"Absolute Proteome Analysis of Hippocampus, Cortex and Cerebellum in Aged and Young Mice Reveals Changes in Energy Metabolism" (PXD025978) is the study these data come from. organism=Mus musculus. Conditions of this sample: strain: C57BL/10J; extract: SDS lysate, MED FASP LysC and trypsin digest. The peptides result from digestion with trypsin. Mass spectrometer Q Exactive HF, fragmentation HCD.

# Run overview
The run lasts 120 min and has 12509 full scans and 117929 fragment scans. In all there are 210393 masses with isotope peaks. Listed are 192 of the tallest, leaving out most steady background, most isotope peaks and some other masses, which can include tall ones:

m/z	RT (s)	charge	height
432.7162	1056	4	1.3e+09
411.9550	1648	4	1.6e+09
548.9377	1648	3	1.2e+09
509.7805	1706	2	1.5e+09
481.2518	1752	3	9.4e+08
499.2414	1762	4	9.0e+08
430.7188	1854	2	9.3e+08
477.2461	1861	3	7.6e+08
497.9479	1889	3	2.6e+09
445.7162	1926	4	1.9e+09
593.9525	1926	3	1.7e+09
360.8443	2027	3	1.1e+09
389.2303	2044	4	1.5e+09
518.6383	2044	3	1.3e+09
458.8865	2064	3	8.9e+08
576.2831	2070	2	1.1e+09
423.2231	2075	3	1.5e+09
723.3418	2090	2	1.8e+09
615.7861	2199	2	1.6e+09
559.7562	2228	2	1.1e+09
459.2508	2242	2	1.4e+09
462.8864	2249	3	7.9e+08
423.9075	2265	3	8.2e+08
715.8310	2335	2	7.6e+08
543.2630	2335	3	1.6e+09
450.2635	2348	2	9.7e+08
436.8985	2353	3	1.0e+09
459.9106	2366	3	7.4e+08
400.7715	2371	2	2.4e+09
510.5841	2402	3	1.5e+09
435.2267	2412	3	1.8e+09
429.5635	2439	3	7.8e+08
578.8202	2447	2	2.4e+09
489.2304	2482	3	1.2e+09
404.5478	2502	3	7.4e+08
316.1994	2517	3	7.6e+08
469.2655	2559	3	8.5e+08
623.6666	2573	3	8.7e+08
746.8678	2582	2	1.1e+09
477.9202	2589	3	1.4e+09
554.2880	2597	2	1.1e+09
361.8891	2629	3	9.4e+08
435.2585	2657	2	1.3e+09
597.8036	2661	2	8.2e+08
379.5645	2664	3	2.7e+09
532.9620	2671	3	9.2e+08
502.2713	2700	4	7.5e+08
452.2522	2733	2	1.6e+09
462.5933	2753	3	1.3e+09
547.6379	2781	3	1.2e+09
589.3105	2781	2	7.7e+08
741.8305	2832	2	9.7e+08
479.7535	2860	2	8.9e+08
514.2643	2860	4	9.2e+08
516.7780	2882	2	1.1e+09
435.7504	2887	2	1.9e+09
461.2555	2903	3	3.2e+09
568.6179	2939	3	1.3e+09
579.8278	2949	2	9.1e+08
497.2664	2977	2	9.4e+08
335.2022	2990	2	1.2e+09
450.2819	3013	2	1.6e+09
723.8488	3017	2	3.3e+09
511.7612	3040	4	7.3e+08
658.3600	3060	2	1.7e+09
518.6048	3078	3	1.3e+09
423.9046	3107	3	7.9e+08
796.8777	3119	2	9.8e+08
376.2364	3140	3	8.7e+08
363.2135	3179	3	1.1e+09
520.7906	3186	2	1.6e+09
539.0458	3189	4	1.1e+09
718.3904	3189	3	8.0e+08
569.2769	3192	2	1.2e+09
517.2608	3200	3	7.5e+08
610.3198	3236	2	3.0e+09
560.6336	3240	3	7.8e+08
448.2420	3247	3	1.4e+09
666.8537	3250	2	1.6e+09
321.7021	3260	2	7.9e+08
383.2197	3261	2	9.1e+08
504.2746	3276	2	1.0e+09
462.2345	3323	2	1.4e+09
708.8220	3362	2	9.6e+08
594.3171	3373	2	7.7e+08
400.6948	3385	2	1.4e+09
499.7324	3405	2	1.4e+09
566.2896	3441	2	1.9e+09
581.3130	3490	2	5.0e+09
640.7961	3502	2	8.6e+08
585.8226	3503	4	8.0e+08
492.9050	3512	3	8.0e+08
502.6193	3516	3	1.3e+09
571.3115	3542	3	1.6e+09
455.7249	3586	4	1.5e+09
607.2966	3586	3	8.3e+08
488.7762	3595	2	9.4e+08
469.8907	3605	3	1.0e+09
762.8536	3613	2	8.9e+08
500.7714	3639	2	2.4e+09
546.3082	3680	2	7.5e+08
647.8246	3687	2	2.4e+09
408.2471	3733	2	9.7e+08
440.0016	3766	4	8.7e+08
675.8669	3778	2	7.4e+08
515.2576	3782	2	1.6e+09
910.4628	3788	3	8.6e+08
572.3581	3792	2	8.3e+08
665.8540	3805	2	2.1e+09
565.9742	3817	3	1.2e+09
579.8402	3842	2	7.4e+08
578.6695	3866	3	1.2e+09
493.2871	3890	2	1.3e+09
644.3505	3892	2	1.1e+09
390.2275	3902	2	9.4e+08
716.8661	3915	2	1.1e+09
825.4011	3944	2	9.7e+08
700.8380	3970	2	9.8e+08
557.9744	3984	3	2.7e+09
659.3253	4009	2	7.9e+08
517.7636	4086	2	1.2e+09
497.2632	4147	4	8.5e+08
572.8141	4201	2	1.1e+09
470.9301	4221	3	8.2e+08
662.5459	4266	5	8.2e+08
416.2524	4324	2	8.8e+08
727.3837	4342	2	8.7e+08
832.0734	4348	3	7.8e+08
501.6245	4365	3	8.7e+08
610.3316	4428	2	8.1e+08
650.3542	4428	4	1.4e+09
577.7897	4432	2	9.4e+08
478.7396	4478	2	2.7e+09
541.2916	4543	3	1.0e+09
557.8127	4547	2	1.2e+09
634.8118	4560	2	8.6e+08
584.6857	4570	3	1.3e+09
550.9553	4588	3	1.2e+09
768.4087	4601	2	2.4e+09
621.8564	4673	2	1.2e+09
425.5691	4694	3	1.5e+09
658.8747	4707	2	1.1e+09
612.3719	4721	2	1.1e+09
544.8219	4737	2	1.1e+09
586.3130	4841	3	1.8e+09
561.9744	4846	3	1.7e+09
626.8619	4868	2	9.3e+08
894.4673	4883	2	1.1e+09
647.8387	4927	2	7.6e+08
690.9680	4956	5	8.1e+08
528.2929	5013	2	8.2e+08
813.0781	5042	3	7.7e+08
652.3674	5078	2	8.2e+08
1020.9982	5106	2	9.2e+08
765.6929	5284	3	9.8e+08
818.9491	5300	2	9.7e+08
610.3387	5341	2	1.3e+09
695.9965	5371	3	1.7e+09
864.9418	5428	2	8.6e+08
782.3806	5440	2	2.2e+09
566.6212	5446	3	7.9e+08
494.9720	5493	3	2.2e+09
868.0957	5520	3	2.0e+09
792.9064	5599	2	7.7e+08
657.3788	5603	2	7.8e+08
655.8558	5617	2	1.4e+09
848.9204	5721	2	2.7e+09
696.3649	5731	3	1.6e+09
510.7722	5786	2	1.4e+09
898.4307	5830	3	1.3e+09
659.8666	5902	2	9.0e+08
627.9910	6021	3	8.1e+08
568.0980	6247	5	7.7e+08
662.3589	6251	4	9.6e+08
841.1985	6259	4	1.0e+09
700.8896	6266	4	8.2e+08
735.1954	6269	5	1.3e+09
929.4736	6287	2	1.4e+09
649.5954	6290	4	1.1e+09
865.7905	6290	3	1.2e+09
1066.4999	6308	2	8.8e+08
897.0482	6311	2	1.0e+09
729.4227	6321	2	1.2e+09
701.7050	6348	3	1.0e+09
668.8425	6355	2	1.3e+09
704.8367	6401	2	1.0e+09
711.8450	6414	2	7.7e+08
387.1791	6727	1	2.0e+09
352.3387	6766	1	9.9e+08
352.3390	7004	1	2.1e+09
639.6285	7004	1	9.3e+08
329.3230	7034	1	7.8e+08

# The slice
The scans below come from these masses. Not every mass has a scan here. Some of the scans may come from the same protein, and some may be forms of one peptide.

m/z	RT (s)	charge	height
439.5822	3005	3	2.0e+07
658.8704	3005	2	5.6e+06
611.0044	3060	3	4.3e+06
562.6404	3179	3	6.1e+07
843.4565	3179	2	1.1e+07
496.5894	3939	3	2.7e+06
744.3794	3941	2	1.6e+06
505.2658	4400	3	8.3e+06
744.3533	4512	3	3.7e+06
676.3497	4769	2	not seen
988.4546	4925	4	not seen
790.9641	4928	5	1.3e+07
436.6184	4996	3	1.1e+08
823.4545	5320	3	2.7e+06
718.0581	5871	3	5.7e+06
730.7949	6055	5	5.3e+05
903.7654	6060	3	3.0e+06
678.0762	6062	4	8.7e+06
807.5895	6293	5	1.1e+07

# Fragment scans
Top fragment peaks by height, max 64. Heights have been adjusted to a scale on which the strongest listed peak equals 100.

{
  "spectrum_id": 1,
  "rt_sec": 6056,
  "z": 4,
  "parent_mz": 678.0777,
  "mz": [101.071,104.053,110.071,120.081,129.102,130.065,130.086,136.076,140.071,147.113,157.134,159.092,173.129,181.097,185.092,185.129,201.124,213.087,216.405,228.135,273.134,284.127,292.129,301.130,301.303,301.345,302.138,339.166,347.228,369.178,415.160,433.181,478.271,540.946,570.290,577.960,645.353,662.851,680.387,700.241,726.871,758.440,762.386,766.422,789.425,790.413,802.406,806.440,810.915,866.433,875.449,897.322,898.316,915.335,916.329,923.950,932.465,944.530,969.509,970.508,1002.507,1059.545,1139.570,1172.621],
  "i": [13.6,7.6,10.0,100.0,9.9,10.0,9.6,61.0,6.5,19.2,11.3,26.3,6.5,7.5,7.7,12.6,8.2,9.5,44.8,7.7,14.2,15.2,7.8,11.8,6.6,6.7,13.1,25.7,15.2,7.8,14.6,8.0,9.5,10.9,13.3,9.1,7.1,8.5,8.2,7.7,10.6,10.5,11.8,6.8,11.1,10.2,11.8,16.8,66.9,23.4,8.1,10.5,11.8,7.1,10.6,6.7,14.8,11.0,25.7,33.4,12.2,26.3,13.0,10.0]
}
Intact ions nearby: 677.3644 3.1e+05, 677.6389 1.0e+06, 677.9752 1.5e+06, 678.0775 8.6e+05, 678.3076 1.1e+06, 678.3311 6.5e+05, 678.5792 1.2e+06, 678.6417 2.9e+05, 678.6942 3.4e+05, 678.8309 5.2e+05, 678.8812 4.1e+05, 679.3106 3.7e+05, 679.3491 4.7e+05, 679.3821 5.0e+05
Peptide: ETAMINWDQPAEAIHNWIRGNDK
Estimated confidence: probable
Alternatives: none in contention
Peak labels: {"y1": 147.113, "y8": 1002.507, "y9": 1139.570, "y9++": 570.290, "y12++": 726.871, "y13++": 762.386, "y14++": 810.915, "y14+++": 540.946, "y16++": 932.465, "b3": 302.138, "b4": 433.181, "y1-H2O": 129.102, "y1-NH3": 130.086, "y14-NH3++": 802.406, "y15-NH3++": 866.433, "y16-NH3++": 923.950, "b2-H2O": 213.087, "b3-H2O": 284.127, "b4-H2O": 415.160, "int. PAEA": 369.178, "imm(Q)": 101.071, "imm(M)": 104.053, "imm(H)": 110.071, "imm(W)": 159.092}
Likely interfering peptide: NPDEEDNTFYQSLMSLK, charge 3, m/z 677.64; its peaks: y3 347.228, y4 478.271, b6 700.241, y7 806.440, b8 915.335, y8 969.509

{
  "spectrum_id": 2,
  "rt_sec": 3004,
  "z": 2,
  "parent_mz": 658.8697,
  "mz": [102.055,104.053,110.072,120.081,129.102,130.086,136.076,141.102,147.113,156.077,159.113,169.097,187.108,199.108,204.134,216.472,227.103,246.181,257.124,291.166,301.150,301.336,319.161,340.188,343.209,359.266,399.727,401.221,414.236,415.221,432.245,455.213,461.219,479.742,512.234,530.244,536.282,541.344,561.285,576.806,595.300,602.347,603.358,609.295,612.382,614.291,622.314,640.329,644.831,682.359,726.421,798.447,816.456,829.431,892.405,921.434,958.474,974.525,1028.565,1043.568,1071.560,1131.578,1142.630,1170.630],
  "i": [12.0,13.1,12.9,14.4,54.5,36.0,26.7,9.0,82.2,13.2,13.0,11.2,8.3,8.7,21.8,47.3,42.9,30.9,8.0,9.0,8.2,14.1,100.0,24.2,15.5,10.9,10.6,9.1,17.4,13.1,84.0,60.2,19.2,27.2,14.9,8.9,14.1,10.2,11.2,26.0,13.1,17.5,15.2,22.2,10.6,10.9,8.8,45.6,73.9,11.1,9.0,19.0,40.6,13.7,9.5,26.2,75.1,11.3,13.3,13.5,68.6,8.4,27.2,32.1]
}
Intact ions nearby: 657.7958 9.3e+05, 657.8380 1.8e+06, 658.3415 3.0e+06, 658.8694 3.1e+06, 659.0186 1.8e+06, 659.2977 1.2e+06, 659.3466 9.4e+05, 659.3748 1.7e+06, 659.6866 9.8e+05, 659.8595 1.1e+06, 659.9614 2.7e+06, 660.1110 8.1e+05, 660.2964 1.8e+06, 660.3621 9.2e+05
Peptide: SVRPQNFELVK
Estimated confidence: secure
Alternatives: none in contention
Peak labels: {"y1": 147.113, "y2": 246.181, "y3": 359.266, "y8": 974.525, "b2": 187.108, "b3": 343.209, "b6": 682.359, "b7": 829.431, "b7++": 415.221, "b8": 958.474, "b8++": 479.742, "b9": 1071.560, "b9++": 536.282, "b10": 1170.630, "y1-H2O": 129.102, "y1-NH3": 130.086, "b2-H2O": 169.097, "b10-H2O++": 576.806, "a2": 159.113, "a9": 1043.568, "a10": 1142.630, "imm(E)": 102.055, "imm(F)": 120.081}

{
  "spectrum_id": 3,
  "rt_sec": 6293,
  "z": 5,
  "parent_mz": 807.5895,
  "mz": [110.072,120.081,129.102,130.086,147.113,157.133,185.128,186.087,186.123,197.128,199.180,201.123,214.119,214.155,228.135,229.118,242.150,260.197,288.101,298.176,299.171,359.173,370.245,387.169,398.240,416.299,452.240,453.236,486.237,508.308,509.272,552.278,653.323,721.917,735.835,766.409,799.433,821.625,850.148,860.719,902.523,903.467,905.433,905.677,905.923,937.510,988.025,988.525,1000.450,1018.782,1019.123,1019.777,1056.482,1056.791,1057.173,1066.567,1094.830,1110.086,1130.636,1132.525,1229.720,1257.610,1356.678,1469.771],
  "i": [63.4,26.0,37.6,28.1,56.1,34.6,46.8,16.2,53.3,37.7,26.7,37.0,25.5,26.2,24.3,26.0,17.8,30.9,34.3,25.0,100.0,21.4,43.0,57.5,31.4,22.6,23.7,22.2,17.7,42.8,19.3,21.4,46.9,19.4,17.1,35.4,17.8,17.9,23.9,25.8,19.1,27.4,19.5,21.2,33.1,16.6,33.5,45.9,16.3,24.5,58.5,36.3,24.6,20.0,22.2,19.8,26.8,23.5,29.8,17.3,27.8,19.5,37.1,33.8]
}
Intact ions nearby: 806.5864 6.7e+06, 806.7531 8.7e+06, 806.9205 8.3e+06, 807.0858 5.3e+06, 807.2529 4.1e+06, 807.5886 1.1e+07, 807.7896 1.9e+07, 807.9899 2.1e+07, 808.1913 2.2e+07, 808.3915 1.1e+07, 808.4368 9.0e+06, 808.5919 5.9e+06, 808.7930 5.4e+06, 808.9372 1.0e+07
Peptide: LANVQLLDIDGGFVHSDGAISCHDMFDFLHLTGGGYAK
Estimated confidence: probable
Alternatives: none in contention
Peak labels: {"y1": 147.113, "y6": 552.278, "y7": 653.323, "y8": 766.409, "y9": 903.467, "y9++": 452.240, "y19++": 1056.482, "y29+++": 1018.782, "y31+++": 1094.830, "y32+++": 1132.525, "b2": 185.128, "b3": 299.171, "b4": 398.240, "y1-H2O": 129.102, "y1-NH3": 130.086, "y2-NH3": 201.123, "b5-NH3": 509.272, "a2": 157.133, "a4": 370.245, "int. GAI": 242.150, "imm(H)": 110.072, "imm(F)": 120.081, "y29+++ M+1": 1019.123}

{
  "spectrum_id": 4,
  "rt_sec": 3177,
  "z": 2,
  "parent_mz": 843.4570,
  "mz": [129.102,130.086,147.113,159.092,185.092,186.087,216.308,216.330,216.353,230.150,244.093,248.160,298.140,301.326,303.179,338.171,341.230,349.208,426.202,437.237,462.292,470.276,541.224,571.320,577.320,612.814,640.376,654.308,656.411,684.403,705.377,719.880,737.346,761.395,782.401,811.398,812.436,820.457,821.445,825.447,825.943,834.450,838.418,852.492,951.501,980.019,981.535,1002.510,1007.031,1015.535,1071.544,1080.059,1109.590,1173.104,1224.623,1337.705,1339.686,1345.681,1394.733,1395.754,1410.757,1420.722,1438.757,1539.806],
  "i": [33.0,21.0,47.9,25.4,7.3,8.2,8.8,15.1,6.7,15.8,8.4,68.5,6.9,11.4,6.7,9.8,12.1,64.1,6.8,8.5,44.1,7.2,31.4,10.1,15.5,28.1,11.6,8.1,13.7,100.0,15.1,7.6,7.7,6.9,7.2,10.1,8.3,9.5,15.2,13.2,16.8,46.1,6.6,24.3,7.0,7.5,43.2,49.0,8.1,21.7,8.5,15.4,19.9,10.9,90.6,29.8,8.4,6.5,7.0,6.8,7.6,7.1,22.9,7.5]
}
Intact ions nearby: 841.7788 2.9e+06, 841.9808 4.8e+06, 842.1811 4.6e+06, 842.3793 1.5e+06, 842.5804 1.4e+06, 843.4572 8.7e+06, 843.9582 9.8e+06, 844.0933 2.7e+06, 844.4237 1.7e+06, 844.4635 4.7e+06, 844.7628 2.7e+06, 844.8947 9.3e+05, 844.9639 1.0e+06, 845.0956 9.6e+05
Peptide: ALRETLPAEQDLTTK
Estimated confidence: secure
Alternatives: none in contention
Peak labels: {"y1": 147.113, "y2": 248.160, "y3": 349.208, "y4": 462.292, "y5": 577.320, "y6": 705.377, "y9": 1002.510, "y12": 1345.681, "b3": 341.230, "b4": 470.276, "b5": 571.320, "b6": 684.403, "b8": 852.492, "b9": 981.535, "b10": 1109.590, "b11": 1224.623, "b11++": 612.814, "b12": 1337.705, "b13": 1438.757, "b13++": 719.880, "b14": 1539.806, "y1-H2O": 129.102, "y1-NH3": 130.086, "y2-H2O": 230.150, "b14-H2O++": 761.395, "a6": 656.411, "a13": 1410.757, "precursor-H2O++": 834.450, "int. QD": 244.093, "int. PAE": 298.140, "int. PAEQD": 541.224, "int. PAEQDL": 654.308}

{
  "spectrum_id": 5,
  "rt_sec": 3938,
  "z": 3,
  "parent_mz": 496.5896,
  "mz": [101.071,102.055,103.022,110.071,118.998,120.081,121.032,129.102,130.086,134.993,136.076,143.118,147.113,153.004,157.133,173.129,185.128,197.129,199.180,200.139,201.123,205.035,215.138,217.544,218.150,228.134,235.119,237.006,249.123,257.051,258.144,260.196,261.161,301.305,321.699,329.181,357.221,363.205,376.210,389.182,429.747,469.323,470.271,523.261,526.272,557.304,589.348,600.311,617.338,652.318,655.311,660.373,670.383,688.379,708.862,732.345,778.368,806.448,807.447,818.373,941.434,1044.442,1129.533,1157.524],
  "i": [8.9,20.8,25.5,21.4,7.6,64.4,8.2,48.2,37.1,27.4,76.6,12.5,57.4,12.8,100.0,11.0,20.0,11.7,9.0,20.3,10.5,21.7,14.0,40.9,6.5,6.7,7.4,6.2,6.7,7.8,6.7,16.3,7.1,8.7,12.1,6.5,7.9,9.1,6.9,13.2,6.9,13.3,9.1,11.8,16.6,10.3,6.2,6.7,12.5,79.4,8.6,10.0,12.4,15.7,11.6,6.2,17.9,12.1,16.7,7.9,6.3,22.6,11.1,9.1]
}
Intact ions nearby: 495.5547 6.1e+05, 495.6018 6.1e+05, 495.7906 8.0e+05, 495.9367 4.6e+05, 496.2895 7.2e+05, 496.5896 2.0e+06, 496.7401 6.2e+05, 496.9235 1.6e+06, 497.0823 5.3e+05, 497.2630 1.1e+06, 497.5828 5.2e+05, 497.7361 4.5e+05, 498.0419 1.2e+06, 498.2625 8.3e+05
Peptide: AISRELYEYCIK
Estimated confidence: secure
Alternatives: none in contention
Peak labels: {"y1": 147.113, "y2": 260.196, "y3": 363.205, "y4": 526.272, "y5": 655.311, "y6": 818.373, "y10++": 652.318, "y11++": 708.862, "b2": 185.128, "b5": 557.304, "b6": 670.383, "y1-H2O": 129.102, "y1-NH3": 130.086, "a2": 157.133, "int. ISR": 357.221, "imm(E)": 102.055, "imm(Y)": 136.076}

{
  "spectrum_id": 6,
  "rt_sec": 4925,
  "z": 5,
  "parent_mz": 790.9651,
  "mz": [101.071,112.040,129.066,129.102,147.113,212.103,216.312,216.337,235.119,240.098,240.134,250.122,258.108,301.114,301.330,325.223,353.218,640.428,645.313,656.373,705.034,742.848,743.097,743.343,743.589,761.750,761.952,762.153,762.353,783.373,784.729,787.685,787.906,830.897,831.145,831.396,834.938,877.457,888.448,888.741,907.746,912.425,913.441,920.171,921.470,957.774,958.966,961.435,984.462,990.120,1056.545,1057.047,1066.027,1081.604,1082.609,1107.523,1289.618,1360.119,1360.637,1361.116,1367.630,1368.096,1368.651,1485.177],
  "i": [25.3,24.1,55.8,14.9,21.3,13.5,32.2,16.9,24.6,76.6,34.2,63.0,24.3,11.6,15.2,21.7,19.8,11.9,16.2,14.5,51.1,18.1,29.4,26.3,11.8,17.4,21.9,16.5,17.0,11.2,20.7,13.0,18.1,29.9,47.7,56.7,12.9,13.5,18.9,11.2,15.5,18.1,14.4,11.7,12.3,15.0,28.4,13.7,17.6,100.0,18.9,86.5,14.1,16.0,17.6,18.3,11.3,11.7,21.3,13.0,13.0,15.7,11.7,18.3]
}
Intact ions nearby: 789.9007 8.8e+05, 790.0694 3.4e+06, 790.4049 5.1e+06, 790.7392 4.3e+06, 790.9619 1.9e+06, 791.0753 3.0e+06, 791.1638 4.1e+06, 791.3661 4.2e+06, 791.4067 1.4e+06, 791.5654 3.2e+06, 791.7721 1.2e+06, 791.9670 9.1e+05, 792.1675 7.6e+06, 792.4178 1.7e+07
Peptide: [Acetyl]-SQGDSNPAAIPHAAEDIQGDDRWMSQHNRFVLDCK
Estimated confidence: uncertain
Alternatives: none in contention
Peak labels: {"y1": 147.113, "y2": 250.122, "y19+++": 783.373, "y23++": 1367.630, "y24+++": 957.774, "y25+++": 990.120, "y29+++": 1107.523, "b2": 258.108, "y1-H2O": 129.102, "b2-H2O": 240.098, "int. PAA": 240.134, "int. QGD": 301.114, "int. PAAI": 353.218, "imm(Q)": 101.071}

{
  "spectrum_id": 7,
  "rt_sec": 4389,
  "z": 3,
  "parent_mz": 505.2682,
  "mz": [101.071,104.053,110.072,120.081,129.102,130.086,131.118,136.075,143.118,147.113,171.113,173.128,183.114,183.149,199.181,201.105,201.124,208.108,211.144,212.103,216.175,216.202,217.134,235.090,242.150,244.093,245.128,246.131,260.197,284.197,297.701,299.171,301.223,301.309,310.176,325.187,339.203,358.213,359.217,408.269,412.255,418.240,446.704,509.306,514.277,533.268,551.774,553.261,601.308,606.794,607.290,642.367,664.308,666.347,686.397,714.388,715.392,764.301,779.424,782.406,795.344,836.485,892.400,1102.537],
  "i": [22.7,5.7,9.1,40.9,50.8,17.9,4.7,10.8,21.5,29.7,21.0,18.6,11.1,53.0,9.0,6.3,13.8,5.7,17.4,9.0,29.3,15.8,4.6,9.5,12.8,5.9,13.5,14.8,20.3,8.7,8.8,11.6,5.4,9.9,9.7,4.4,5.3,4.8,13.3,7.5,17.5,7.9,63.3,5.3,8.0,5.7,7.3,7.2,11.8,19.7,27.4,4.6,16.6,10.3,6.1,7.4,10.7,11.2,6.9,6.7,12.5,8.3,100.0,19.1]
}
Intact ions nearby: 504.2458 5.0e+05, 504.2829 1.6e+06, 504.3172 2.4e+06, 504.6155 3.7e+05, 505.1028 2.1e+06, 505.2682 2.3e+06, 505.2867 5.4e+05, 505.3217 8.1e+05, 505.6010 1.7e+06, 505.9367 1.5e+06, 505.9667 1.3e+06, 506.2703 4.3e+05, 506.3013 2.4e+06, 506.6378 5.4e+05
Peptide: LGIQPIPMMDRDK
Estimated confidence: secure
Alternatives: none in contention
Peak labels: {"y1": 147.113, "y3": 418.240, "y4": 533.268, "y5": 664.308, "y6": 795.344, "y7": 892.400, "y7++": 446.704, "y9": 1102.537, "y9++": 551.774, "b2": 171.113, "b3": 284.197, "b4": 412.255, "b5": 509.306, "y1-H2O": 129.102, "y1-NH3": 130.086, "y10-H2O++": 606.794, "y10-NH3++": 607.290, "a2": 143.118, "int. PI-CO": 183.149, "int. PI": 211.144, "int. IQ": 242.150, "int. GIQ": 299.171, "int. IQP": 339.203, "imm(Q)": 101.071, "imm(M)": 104.053}

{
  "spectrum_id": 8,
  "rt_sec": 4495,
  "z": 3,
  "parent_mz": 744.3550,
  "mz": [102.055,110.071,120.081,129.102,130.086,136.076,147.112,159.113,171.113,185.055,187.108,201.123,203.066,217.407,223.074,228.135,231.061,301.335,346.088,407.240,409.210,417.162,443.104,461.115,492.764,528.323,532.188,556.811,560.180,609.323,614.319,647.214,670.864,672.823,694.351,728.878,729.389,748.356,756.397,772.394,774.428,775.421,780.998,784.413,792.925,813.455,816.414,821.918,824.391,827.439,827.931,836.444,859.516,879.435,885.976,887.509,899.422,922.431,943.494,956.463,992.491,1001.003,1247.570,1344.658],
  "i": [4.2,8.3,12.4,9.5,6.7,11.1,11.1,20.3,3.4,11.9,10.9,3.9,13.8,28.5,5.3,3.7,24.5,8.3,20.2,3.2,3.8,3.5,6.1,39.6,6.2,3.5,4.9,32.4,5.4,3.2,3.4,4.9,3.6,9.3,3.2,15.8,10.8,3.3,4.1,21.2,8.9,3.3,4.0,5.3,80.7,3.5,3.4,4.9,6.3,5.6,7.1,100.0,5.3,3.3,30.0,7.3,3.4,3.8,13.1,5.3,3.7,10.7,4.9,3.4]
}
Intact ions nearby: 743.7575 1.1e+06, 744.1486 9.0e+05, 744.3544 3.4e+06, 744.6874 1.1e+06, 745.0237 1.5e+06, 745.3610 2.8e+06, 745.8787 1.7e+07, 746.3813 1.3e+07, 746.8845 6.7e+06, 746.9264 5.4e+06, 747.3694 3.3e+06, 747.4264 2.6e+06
Peptide: DDDDVSPFLDGLEERPQRK
Estimated confidence: secure
Alternatives: none in contention
Peak labels: {"y1": 147.112, "y4": 528.323, "y6++": 407.240, "y9++": 556.811, "y10++": 614.319, "y11++": 670.864, "y13++": 792.925, "y14++": 836.444, "y15++": 885.976, "y16++": 943.494, "y17++": 1001.003, "b2": 231.061, "b3": 346.088, "b4": 461.115, "b5": 560.180, "b6": 647.214, "y1-H2O": 129.102, "y1-NH3": 130.086, "y13-NH3++": 784.413, "y14-H2O++": 827.439, "y14-NH3++": 827.931, "y17-NH3++": 992.491, "b4-H2O": 443.104, "a2": 203.066, "a5": 532.188, "int. VS-CO": 159.113, "int. GL": 171.113, "int. VS": 187.108, "int. DDVS": 417.162, "imm(E)": 102.055, "imm(F)": 120.081}

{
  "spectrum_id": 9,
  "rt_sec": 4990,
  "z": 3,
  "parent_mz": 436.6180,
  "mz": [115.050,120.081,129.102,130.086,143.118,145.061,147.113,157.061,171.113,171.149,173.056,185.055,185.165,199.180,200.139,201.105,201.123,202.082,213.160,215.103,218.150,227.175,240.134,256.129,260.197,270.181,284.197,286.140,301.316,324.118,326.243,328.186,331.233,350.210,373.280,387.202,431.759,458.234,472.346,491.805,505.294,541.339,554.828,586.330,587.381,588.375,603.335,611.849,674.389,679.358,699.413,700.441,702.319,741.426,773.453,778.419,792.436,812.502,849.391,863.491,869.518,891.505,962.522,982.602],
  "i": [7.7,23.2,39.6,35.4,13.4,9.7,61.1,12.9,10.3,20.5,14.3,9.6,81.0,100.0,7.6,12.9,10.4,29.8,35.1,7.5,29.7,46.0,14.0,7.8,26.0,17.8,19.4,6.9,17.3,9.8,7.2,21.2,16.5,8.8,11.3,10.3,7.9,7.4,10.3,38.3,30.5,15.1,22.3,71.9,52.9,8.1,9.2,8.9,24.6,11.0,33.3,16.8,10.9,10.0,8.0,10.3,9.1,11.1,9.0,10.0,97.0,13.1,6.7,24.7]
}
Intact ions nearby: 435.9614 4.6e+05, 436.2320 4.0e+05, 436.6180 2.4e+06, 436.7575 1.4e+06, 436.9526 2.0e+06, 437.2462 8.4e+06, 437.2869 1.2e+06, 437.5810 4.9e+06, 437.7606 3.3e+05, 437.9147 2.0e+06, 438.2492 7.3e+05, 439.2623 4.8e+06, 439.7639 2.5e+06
Peptide: IIVLGLLPRGEK
Estimated confidence: secure
Alternatives: none in contention
Peak labels: {"y1": 147.113, "y5": 586.330, "y6": 699.413, "y6++": 350.210, "y7": 812.502, "y8": 869.518, "y9": 982.602, "y9++": 491.805, "y10++": 541.339, "b2": 227.175, "b3": 326.243, "y1-H2O": 129.102, "y1-NH3": 130.086, "a2": 199.180, "int. VLG": 270.181, "int. LGL": 284.197}

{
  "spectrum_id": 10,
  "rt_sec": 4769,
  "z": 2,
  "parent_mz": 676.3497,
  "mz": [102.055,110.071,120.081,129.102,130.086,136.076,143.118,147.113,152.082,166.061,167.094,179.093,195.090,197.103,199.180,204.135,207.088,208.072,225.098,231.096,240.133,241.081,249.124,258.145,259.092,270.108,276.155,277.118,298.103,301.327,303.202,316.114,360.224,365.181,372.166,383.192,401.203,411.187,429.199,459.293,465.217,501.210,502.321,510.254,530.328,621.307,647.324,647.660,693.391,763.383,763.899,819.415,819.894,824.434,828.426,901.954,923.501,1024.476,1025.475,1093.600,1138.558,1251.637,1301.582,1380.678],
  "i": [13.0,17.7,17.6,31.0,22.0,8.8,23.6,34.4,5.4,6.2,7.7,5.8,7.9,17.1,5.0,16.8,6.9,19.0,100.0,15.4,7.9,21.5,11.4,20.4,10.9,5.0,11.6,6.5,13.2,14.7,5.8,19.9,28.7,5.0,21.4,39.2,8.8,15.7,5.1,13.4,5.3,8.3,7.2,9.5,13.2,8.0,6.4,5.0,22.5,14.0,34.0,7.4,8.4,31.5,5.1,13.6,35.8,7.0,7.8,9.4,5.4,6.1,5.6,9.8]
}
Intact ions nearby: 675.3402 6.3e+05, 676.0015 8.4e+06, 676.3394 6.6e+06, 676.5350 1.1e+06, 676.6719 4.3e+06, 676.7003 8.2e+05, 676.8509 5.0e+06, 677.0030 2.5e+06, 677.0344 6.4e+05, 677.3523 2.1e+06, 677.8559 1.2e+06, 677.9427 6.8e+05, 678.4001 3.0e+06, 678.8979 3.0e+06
Peptide: EEGIVMYAVGVGK
Estimated confidence: secure
Alternatives: none in contention
Peak labels: {"y1": 147.113, "y2": 204.135, "y3": 303.202, "y4": 360.224, "y5": 459.293, "y6": 530.328, "y7": 693.391, "y8": 824.434, "y9": 923.501, "y11": 1093.600, "b2": 259.092, "b3": 316.114, "b4": 429.199, "y1-H2O": 129.102, "y1-NH3": 130.086, "b2-H2O": 241.081, "b3-H2O": 298.103, "b4-H2O": 411.187, "b5-H2O": 510.254, "a1": 102.055, "a2": 231.096, "a4": 401.203, "int. VMYA": 465.217, "imm(Y)": 136.076}

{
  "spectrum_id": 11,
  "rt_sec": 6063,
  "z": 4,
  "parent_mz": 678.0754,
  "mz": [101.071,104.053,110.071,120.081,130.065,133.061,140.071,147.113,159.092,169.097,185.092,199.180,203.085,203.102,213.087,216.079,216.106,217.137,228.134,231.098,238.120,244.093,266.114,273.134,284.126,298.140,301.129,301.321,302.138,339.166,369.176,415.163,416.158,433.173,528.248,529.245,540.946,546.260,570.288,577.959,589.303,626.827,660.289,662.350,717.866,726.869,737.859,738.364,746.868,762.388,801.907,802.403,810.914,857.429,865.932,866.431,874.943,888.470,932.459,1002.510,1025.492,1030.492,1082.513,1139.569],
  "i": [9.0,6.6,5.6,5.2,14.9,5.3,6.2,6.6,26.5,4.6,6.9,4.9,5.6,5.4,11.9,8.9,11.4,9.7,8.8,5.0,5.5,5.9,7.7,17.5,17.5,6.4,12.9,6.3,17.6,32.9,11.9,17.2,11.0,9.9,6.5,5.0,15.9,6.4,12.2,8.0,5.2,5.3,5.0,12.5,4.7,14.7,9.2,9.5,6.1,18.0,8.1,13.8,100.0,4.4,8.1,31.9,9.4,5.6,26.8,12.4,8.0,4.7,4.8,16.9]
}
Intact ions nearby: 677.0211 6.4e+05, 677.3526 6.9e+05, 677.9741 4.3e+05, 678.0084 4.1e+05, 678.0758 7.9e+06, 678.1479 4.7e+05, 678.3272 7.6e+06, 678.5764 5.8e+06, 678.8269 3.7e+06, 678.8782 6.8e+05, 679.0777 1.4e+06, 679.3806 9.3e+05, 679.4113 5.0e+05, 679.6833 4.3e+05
Same precursor as scan 1 and at about the same time. Shared peaks include scan 1's y8, y9, y9++, y12++, y13++, y14++, y14+++ and y16++.
Peptide: ETAMINWDQPAEAIHNWIRGNDK
Estimated confidence: secure
Alternatives: none in contention
Peak labels: {"y1": 147.113, "y5": 589.303, "y7": 888.470, "y8": 1002.510, "y9": 1139.569, "y9++": 570.288, "y10++": 626.827, "y11++": 662.350, "y12++": 726.869, "y13++": 762.388, "y14++": 810.914, "y14+++": 540.946, "y15++": 874.943, "y16++": 932.459, "y17++": 1025.492, "y18++": 1082.513, "b2": 231.098, "b3": 302.138, "b4": 433.173, "b5": 546.260, "y12-H2O++": 717.866, "y14-H2O++": 801.907, "y14-NH3++": 802.403, "y15-H2O++": 865.932, "y15-NH3++": 866.431, "b2-H2O": 213.087, "b3-H2O": 284.126, "b4-H2O": 415.163, "b5-H2O": 528.248, "a2": 203.102, "int. PA": 169.097, "int. AM": 203.085, "int. IN": 228.134, "int. DQ": 244.093, "int. NW-CO": 273.134, "int. PAE": 298.140, "int. NW": 301.129, "int. PAEA": 369.176, "int. NWD": 416.158, "imm(Q)": 101.071, "imm(M)": 104.053, "imm(H)": 110.071, "imm(W)": 159.092}

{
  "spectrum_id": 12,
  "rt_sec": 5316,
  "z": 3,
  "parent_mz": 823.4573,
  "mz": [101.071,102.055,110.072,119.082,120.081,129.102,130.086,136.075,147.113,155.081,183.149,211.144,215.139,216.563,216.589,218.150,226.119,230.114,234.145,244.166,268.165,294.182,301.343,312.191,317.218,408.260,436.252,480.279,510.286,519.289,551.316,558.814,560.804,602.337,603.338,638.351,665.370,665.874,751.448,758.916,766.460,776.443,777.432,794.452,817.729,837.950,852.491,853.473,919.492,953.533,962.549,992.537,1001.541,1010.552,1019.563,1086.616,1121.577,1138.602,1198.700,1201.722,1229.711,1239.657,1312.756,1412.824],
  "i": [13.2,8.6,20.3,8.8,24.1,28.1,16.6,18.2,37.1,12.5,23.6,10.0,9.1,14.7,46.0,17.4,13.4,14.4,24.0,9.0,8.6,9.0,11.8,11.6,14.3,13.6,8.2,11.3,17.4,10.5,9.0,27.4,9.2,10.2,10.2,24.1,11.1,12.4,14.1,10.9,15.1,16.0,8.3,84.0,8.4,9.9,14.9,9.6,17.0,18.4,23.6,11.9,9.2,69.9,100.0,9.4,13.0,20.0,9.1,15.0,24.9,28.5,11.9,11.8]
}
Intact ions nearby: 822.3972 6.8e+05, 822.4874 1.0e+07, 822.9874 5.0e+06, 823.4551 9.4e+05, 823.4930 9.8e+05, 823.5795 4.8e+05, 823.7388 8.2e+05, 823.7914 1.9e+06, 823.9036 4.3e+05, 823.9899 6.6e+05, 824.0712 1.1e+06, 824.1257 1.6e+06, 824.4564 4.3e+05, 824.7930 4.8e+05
Peptide: EGQPRLIPAGPITQGTTISAYVAK
Estimated confidence: secure
Alternatives: none in contention
Peak labels: {"y1": 147.113, "y2": 218.150, "y3": 317.218, "y4": 480.279, "y5": 551.316, "y6": 638.351, "y7": 751.448, "y8": 852.491, "y9": 953.533, "y10": 1010.552, "y11": 1138.602, "y12": 1239.657, "y17++": 837.950, "b7": 794.452, "b9": 962.549, "b10": 1019.563, "b10++": 510.286, "b11++": 558.814, "b12": 1229.711, "b13++": 665.874, "y1-H2O": 129.102, "y1-NH3": 130.086, "y10-H2O": 992.537, "y11-NH3": 1121.577, "y11-H2O++": 560.804, "b7-H2O": 776.443, "b7-NH3": 777.432, "b10-H2O": 1001.541, "b13-H2O": 1312.756, "a1": 102.055, "a7": 766.460, "int. GP": 155.081, "int. IP-CO": 183.149, "int. IP": 211.144, "int. IT": 215.139, "int. QP": 226.119, "int. TQ": 230.114, "int. GPI": 268.165, "int. PIT-H2O": 294.182, "int. PIT": 312.191, "int. PAGPI": 436.252, "imm(Q)": 101.071, "imm(Y)": 136.075}

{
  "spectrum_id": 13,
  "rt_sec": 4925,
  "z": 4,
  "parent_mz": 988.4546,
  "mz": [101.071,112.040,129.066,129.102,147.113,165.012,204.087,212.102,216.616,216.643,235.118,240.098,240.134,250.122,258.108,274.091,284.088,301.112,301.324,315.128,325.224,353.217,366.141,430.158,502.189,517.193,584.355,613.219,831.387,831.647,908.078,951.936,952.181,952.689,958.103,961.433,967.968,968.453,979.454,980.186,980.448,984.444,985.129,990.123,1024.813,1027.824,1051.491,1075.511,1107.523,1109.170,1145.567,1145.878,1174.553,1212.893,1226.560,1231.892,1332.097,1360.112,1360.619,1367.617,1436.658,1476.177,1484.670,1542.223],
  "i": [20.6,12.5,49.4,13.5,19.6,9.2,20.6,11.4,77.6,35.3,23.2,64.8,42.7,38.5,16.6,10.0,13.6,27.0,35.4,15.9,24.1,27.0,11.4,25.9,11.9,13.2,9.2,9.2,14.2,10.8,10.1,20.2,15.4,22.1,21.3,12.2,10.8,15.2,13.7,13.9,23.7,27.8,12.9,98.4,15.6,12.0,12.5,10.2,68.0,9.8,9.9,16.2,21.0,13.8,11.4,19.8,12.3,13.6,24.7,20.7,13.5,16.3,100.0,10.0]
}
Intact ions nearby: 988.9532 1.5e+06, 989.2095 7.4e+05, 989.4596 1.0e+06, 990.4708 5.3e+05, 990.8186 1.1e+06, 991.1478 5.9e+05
Peptide: [Acetyl]-SQGDSNPAAIPHAAEDIQGDDRWMSQHNRFVLDCK
Estimated confidence: probable
Alternatives: none in contention
Peak labels: {"y1": 147.113, "y2": 250.122, "y15++": 967.968, "y19++": 1174.553, "y22++": 1332.097, "y23++": 1367.617, "y25++": 1484.670, "y25+++": 990.123, "y26+++": 1027.824, "y27+++": 1051.491, "y29+++": 1107.523, "y32+++": 1212.893, "y33+++": 1231.892, "b2": 258.108, "b3": 315.128, "b4": 430.158, "b5": 517.193, "y1-H2O": 129.102, "y25-NH3++": 1476.177, "b2-H2O": 240.098, "b6-H2O": 613.219, "int. NP": 212.102, "int. PH": 235.118, "int. PAA": 240.134, "int. QGD": 301.112, "int. PAAI": 353.217, "imm(Q)": 101.071}

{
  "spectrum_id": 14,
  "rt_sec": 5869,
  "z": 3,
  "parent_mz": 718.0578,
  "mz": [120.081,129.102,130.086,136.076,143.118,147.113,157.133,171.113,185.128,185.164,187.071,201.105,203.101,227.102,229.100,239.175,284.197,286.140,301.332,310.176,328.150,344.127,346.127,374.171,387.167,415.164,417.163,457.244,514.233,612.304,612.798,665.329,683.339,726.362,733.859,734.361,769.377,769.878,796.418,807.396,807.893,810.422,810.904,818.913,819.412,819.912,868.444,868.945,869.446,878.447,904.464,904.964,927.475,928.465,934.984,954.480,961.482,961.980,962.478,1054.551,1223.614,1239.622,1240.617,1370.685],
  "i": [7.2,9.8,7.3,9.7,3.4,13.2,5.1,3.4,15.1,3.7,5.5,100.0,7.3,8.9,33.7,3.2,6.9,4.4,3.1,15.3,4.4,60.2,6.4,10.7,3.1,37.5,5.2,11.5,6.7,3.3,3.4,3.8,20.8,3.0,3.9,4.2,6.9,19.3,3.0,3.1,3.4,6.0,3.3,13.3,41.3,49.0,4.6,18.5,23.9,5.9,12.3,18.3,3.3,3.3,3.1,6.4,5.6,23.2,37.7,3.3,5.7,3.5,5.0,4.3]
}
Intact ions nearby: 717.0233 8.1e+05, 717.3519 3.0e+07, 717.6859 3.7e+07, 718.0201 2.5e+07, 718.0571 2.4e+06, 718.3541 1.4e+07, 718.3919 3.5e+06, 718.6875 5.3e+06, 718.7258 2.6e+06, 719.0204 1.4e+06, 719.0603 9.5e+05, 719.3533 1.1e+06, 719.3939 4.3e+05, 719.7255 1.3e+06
Peptide: IAVIGQSLFGQEVYCQLRK
Estimated confidence: probable
Alternatives: none in contention
Peak labels: {"y1": 147.113, "y6": 810.422, "y10": 1223.614, "y10++": 612.304, "y11": 1370.685, "y15++": 878.447, "y16++": 934.984, "b2": 185.128, "b3": 284.197, "y1-H2O": 129.102, "y1-NH3": 130.086, "y15-H2O++": 869.446, "a2": 157.133, "imm(F)": 120.081, "imm(Y)": 136.076}

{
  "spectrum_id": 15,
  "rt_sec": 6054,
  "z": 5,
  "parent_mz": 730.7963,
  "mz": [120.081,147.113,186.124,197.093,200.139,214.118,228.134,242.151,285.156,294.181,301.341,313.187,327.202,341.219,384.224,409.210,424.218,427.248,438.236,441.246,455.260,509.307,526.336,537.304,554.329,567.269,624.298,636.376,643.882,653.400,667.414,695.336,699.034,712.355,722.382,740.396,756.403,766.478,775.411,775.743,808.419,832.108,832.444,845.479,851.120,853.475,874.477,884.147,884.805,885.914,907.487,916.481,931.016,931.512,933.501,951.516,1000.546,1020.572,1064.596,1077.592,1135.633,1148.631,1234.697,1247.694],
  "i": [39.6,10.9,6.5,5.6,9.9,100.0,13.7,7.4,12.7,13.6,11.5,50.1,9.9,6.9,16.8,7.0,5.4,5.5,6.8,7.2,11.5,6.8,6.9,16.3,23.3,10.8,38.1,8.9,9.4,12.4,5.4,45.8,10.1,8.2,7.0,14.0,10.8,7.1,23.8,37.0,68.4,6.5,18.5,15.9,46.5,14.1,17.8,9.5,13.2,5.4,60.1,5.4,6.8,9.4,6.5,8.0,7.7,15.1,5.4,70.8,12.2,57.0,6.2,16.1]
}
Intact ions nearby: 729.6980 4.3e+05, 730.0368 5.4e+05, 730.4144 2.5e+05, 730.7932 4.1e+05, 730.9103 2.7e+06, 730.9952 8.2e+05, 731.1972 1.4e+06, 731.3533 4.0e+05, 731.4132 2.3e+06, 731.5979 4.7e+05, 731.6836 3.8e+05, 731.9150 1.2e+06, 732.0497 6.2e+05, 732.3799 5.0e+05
Peptide: IQAAGGIELFVGGIGPDGHIAFNEPGSSLVSRTRVK
Estimated confidence: probable
Alternatives: none in contention
Peak labels: {"y1": 147.113, "y12++": 643.882, "y16++": 874.477, "y17++": 931.016, "y21+++": 756.403, "y22+++": 775.411, "y24+++": 832.108, "y25+++": 851.120, "y26+++": 884.147, "b2": 242.151, "b3": 313.187, "b4": 384.224, "b5": 441.246, "b8": 740.396, "b9": 853.475, "b10": 1000.546, "b5-NH3": 424.218, "b8-H2O": 722.382, "int. GGI": 228.134, "int. GGIG": 285.156, "int. VGGI": 327.202, "imm(F)": 120.081, "y22+++ M+1": 775.743, "y24+++ M+1": 832.444, "y17++ M+1": 931.512}
Likely interfering peptide: VNVAGLVLAGSADFK, charge 2, m/z 730.91; its peaks: b2 214.118, y2 294.181, y3 409.210, b6 554.329, y6 624.298, b7 653.400, y7 695.336, b8 766.478, y8 808.419, y9 907.487, y10 1020.572, y11 1077.592, y12 1148.631, y13 1247.694

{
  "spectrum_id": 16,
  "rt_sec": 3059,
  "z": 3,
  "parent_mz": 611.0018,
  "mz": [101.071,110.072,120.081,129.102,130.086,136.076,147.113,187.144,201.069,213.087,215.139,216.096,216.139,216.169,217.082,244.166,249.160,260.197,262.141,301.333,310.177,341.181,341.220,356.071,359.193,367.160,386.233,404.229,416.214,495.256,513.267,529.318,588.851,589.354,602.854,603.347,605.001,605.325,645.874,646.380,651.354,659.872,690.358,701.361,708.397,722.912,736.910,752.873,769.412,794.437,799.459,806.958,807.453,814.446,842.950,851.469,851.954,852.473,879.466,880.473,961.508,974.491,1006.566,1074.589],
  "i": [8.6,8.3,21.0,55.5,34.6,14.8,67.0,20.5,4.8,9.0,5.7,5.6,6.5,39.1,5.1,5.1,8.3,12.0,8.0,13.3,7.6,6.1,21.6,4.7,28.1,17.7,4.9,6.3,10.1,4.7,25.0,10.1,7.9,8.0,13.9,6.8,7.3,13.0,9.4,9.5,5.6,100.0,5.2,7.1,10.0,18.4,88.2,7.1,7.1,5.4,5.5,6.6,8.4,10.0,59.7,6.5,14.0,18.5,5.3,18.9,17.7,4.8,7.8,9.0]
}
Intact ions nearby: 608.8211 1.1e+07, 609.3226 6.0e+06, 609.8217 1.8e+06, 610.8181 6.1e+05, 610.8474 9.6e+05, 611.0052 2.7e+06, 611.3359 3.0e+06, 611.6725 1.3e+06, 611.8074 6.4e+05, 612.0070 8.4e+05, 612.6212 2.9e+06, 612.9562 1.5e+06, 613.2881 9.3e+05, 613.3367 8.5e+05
Peptide: YIRNRIIQFNPGPDK
Estimated confidence: secure
Alternatives: none in contention
Peak labels: {"y1": 147.113, "y2": 262.141, "y3": 359.193, "y4": 416.214, "y5": 513.267, "b8++": 529.318, "b9++": 602.854, "b10++": 659.872, "b11++": 708.397, "b12++": 736.910, "b14++": 842.950, "y1-H2O": 129.102, "y1-NH3": 130.086, "y3-H2O": 341.181, "y5-H2O": 495.256, "y13-NH3++": 769.412, "b6-NH3": 799.459, "b10-NH3++": 651.354, "a2": 249.160, "precursor-H2O+++": 605.001, "precursor-NH3+++": 605.325, "int. PD": 213.087, "int. PGPD": 367.160, "imm(Q)": 101.071, "imm(F)": 120.081, "imm(Y)": 136.076}
Likely interfering peptide: TIGGRSEIFLK, charge 2, m/z 610.85; its peaks: b2 215.139, y2 260.197, b7 701.361, b8 814.446, b9 961.508, y9 1006.566, b10 1074.589

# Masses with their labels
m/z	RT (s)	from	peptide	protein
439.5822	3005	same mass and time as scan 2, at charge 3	SVRPQNFELVK	Matn4
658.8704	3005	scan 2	SVRPQNFELVK	Matn4
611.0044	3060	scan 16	YIRNRIIQFNPGPDK	Gnpda1
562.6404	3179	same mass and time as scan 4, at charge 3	ALRETLPAEQDLTTK	Psma1
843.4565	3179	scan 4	ALRETLPAEQDLTTK	Psma1
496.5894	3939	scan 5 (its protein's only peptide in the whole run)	AISRELYEYCIK	Bud31 (rests on one peptide)
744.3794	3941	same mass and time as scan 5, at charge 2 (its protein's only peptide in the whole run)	AISRELYEYCIK	Bud31 (rests on one peptide)
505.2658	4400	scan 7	LGIQPIPMMDRDK	Pde10a
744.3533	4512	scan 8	DDDDVSPFLDGLEERPQRK	Psma1
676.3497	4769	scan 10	EEGIVMYAVGVGK	Matn4
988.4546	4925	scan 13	[Acetyl]-SQGDSNPAAIPHAAEDIQGDDRWMSQHNRFVLDCK	Pafah1b2
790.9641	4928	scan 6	[Acetyl]-SQGDSNPAAIPHAAEDIQGDDRWMSQHNRFVLDCK (uncertain)	Pafah1b2, if the peptide is right
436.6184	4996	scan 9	IIVLGLLPRGEK	Pafah1b2
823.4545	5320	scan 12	EGQPRLIPAGPITQGTTISAYVAK	Pde10a
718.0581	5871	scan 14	IAVIGQSLFGQEVYCQLRK	Aldh1l1
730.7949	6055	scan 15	IQAAGGIELFVGGIGPDGHIAFNEPGSSLVSRTRVK	Gnpda1
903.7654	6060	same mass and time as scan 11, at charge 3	ETAMINWDQPAEAIHNWIRGNDK	Aldh1l1
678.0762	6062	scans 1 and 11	ETAMINWDQPAEAIHNWIRGNDK	Aldh1l1
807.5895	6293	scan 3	LANVQLLDIDGGFVHSDGAISCHDMFDFLHLTGGGYAK	Pafah1b2

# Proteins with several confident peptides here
- Scans 1, 11 and 14: 2 peptides of Cytosolic 10-formyltetrahydrofolate dehydrogenase (Aldh1l1, Q8R0Y6). These scans cover residues 3-21 and 207-229 of its 902 residues.
- Scans 2 and 10: 2 peptides of Matrilin-4 (Matn4, O89029). These scans cover residues 398-408 and 517-529 of its 624 residues.
- Scans 3, 9 and 13: 3 peptides of Platelet-activating factor acetylhydrolase IB subunit alpha2 (Pafah1b2, Q61206). These scans cover residues 2-36, 134-145 and 167-204 of its 229 residues. Scan 6 may belong here too.
- Scans 4 and 8: 2 peptides of Proteasome subunit alpha type-1 (Psma1, Q9R1P4). These scans cover residues 194-208 and 225-243 of its 263 residues.
- Scans 7 and 12: 2 peptides of cAMP and cAMP-inhibited cGMP 3',5'-cyclic phosphodiesterase 10A (Pde10a, Q8CA95). These scans cover residues 138-161 and 700-712 of its 790 residues.
- Scans 15 and 16: 2 peptides of Glucosamine-6-phosphate deaminase 1 (Gnpda1, O88958). These scans cover residues 19-33 and 125-160 of its 289 residues.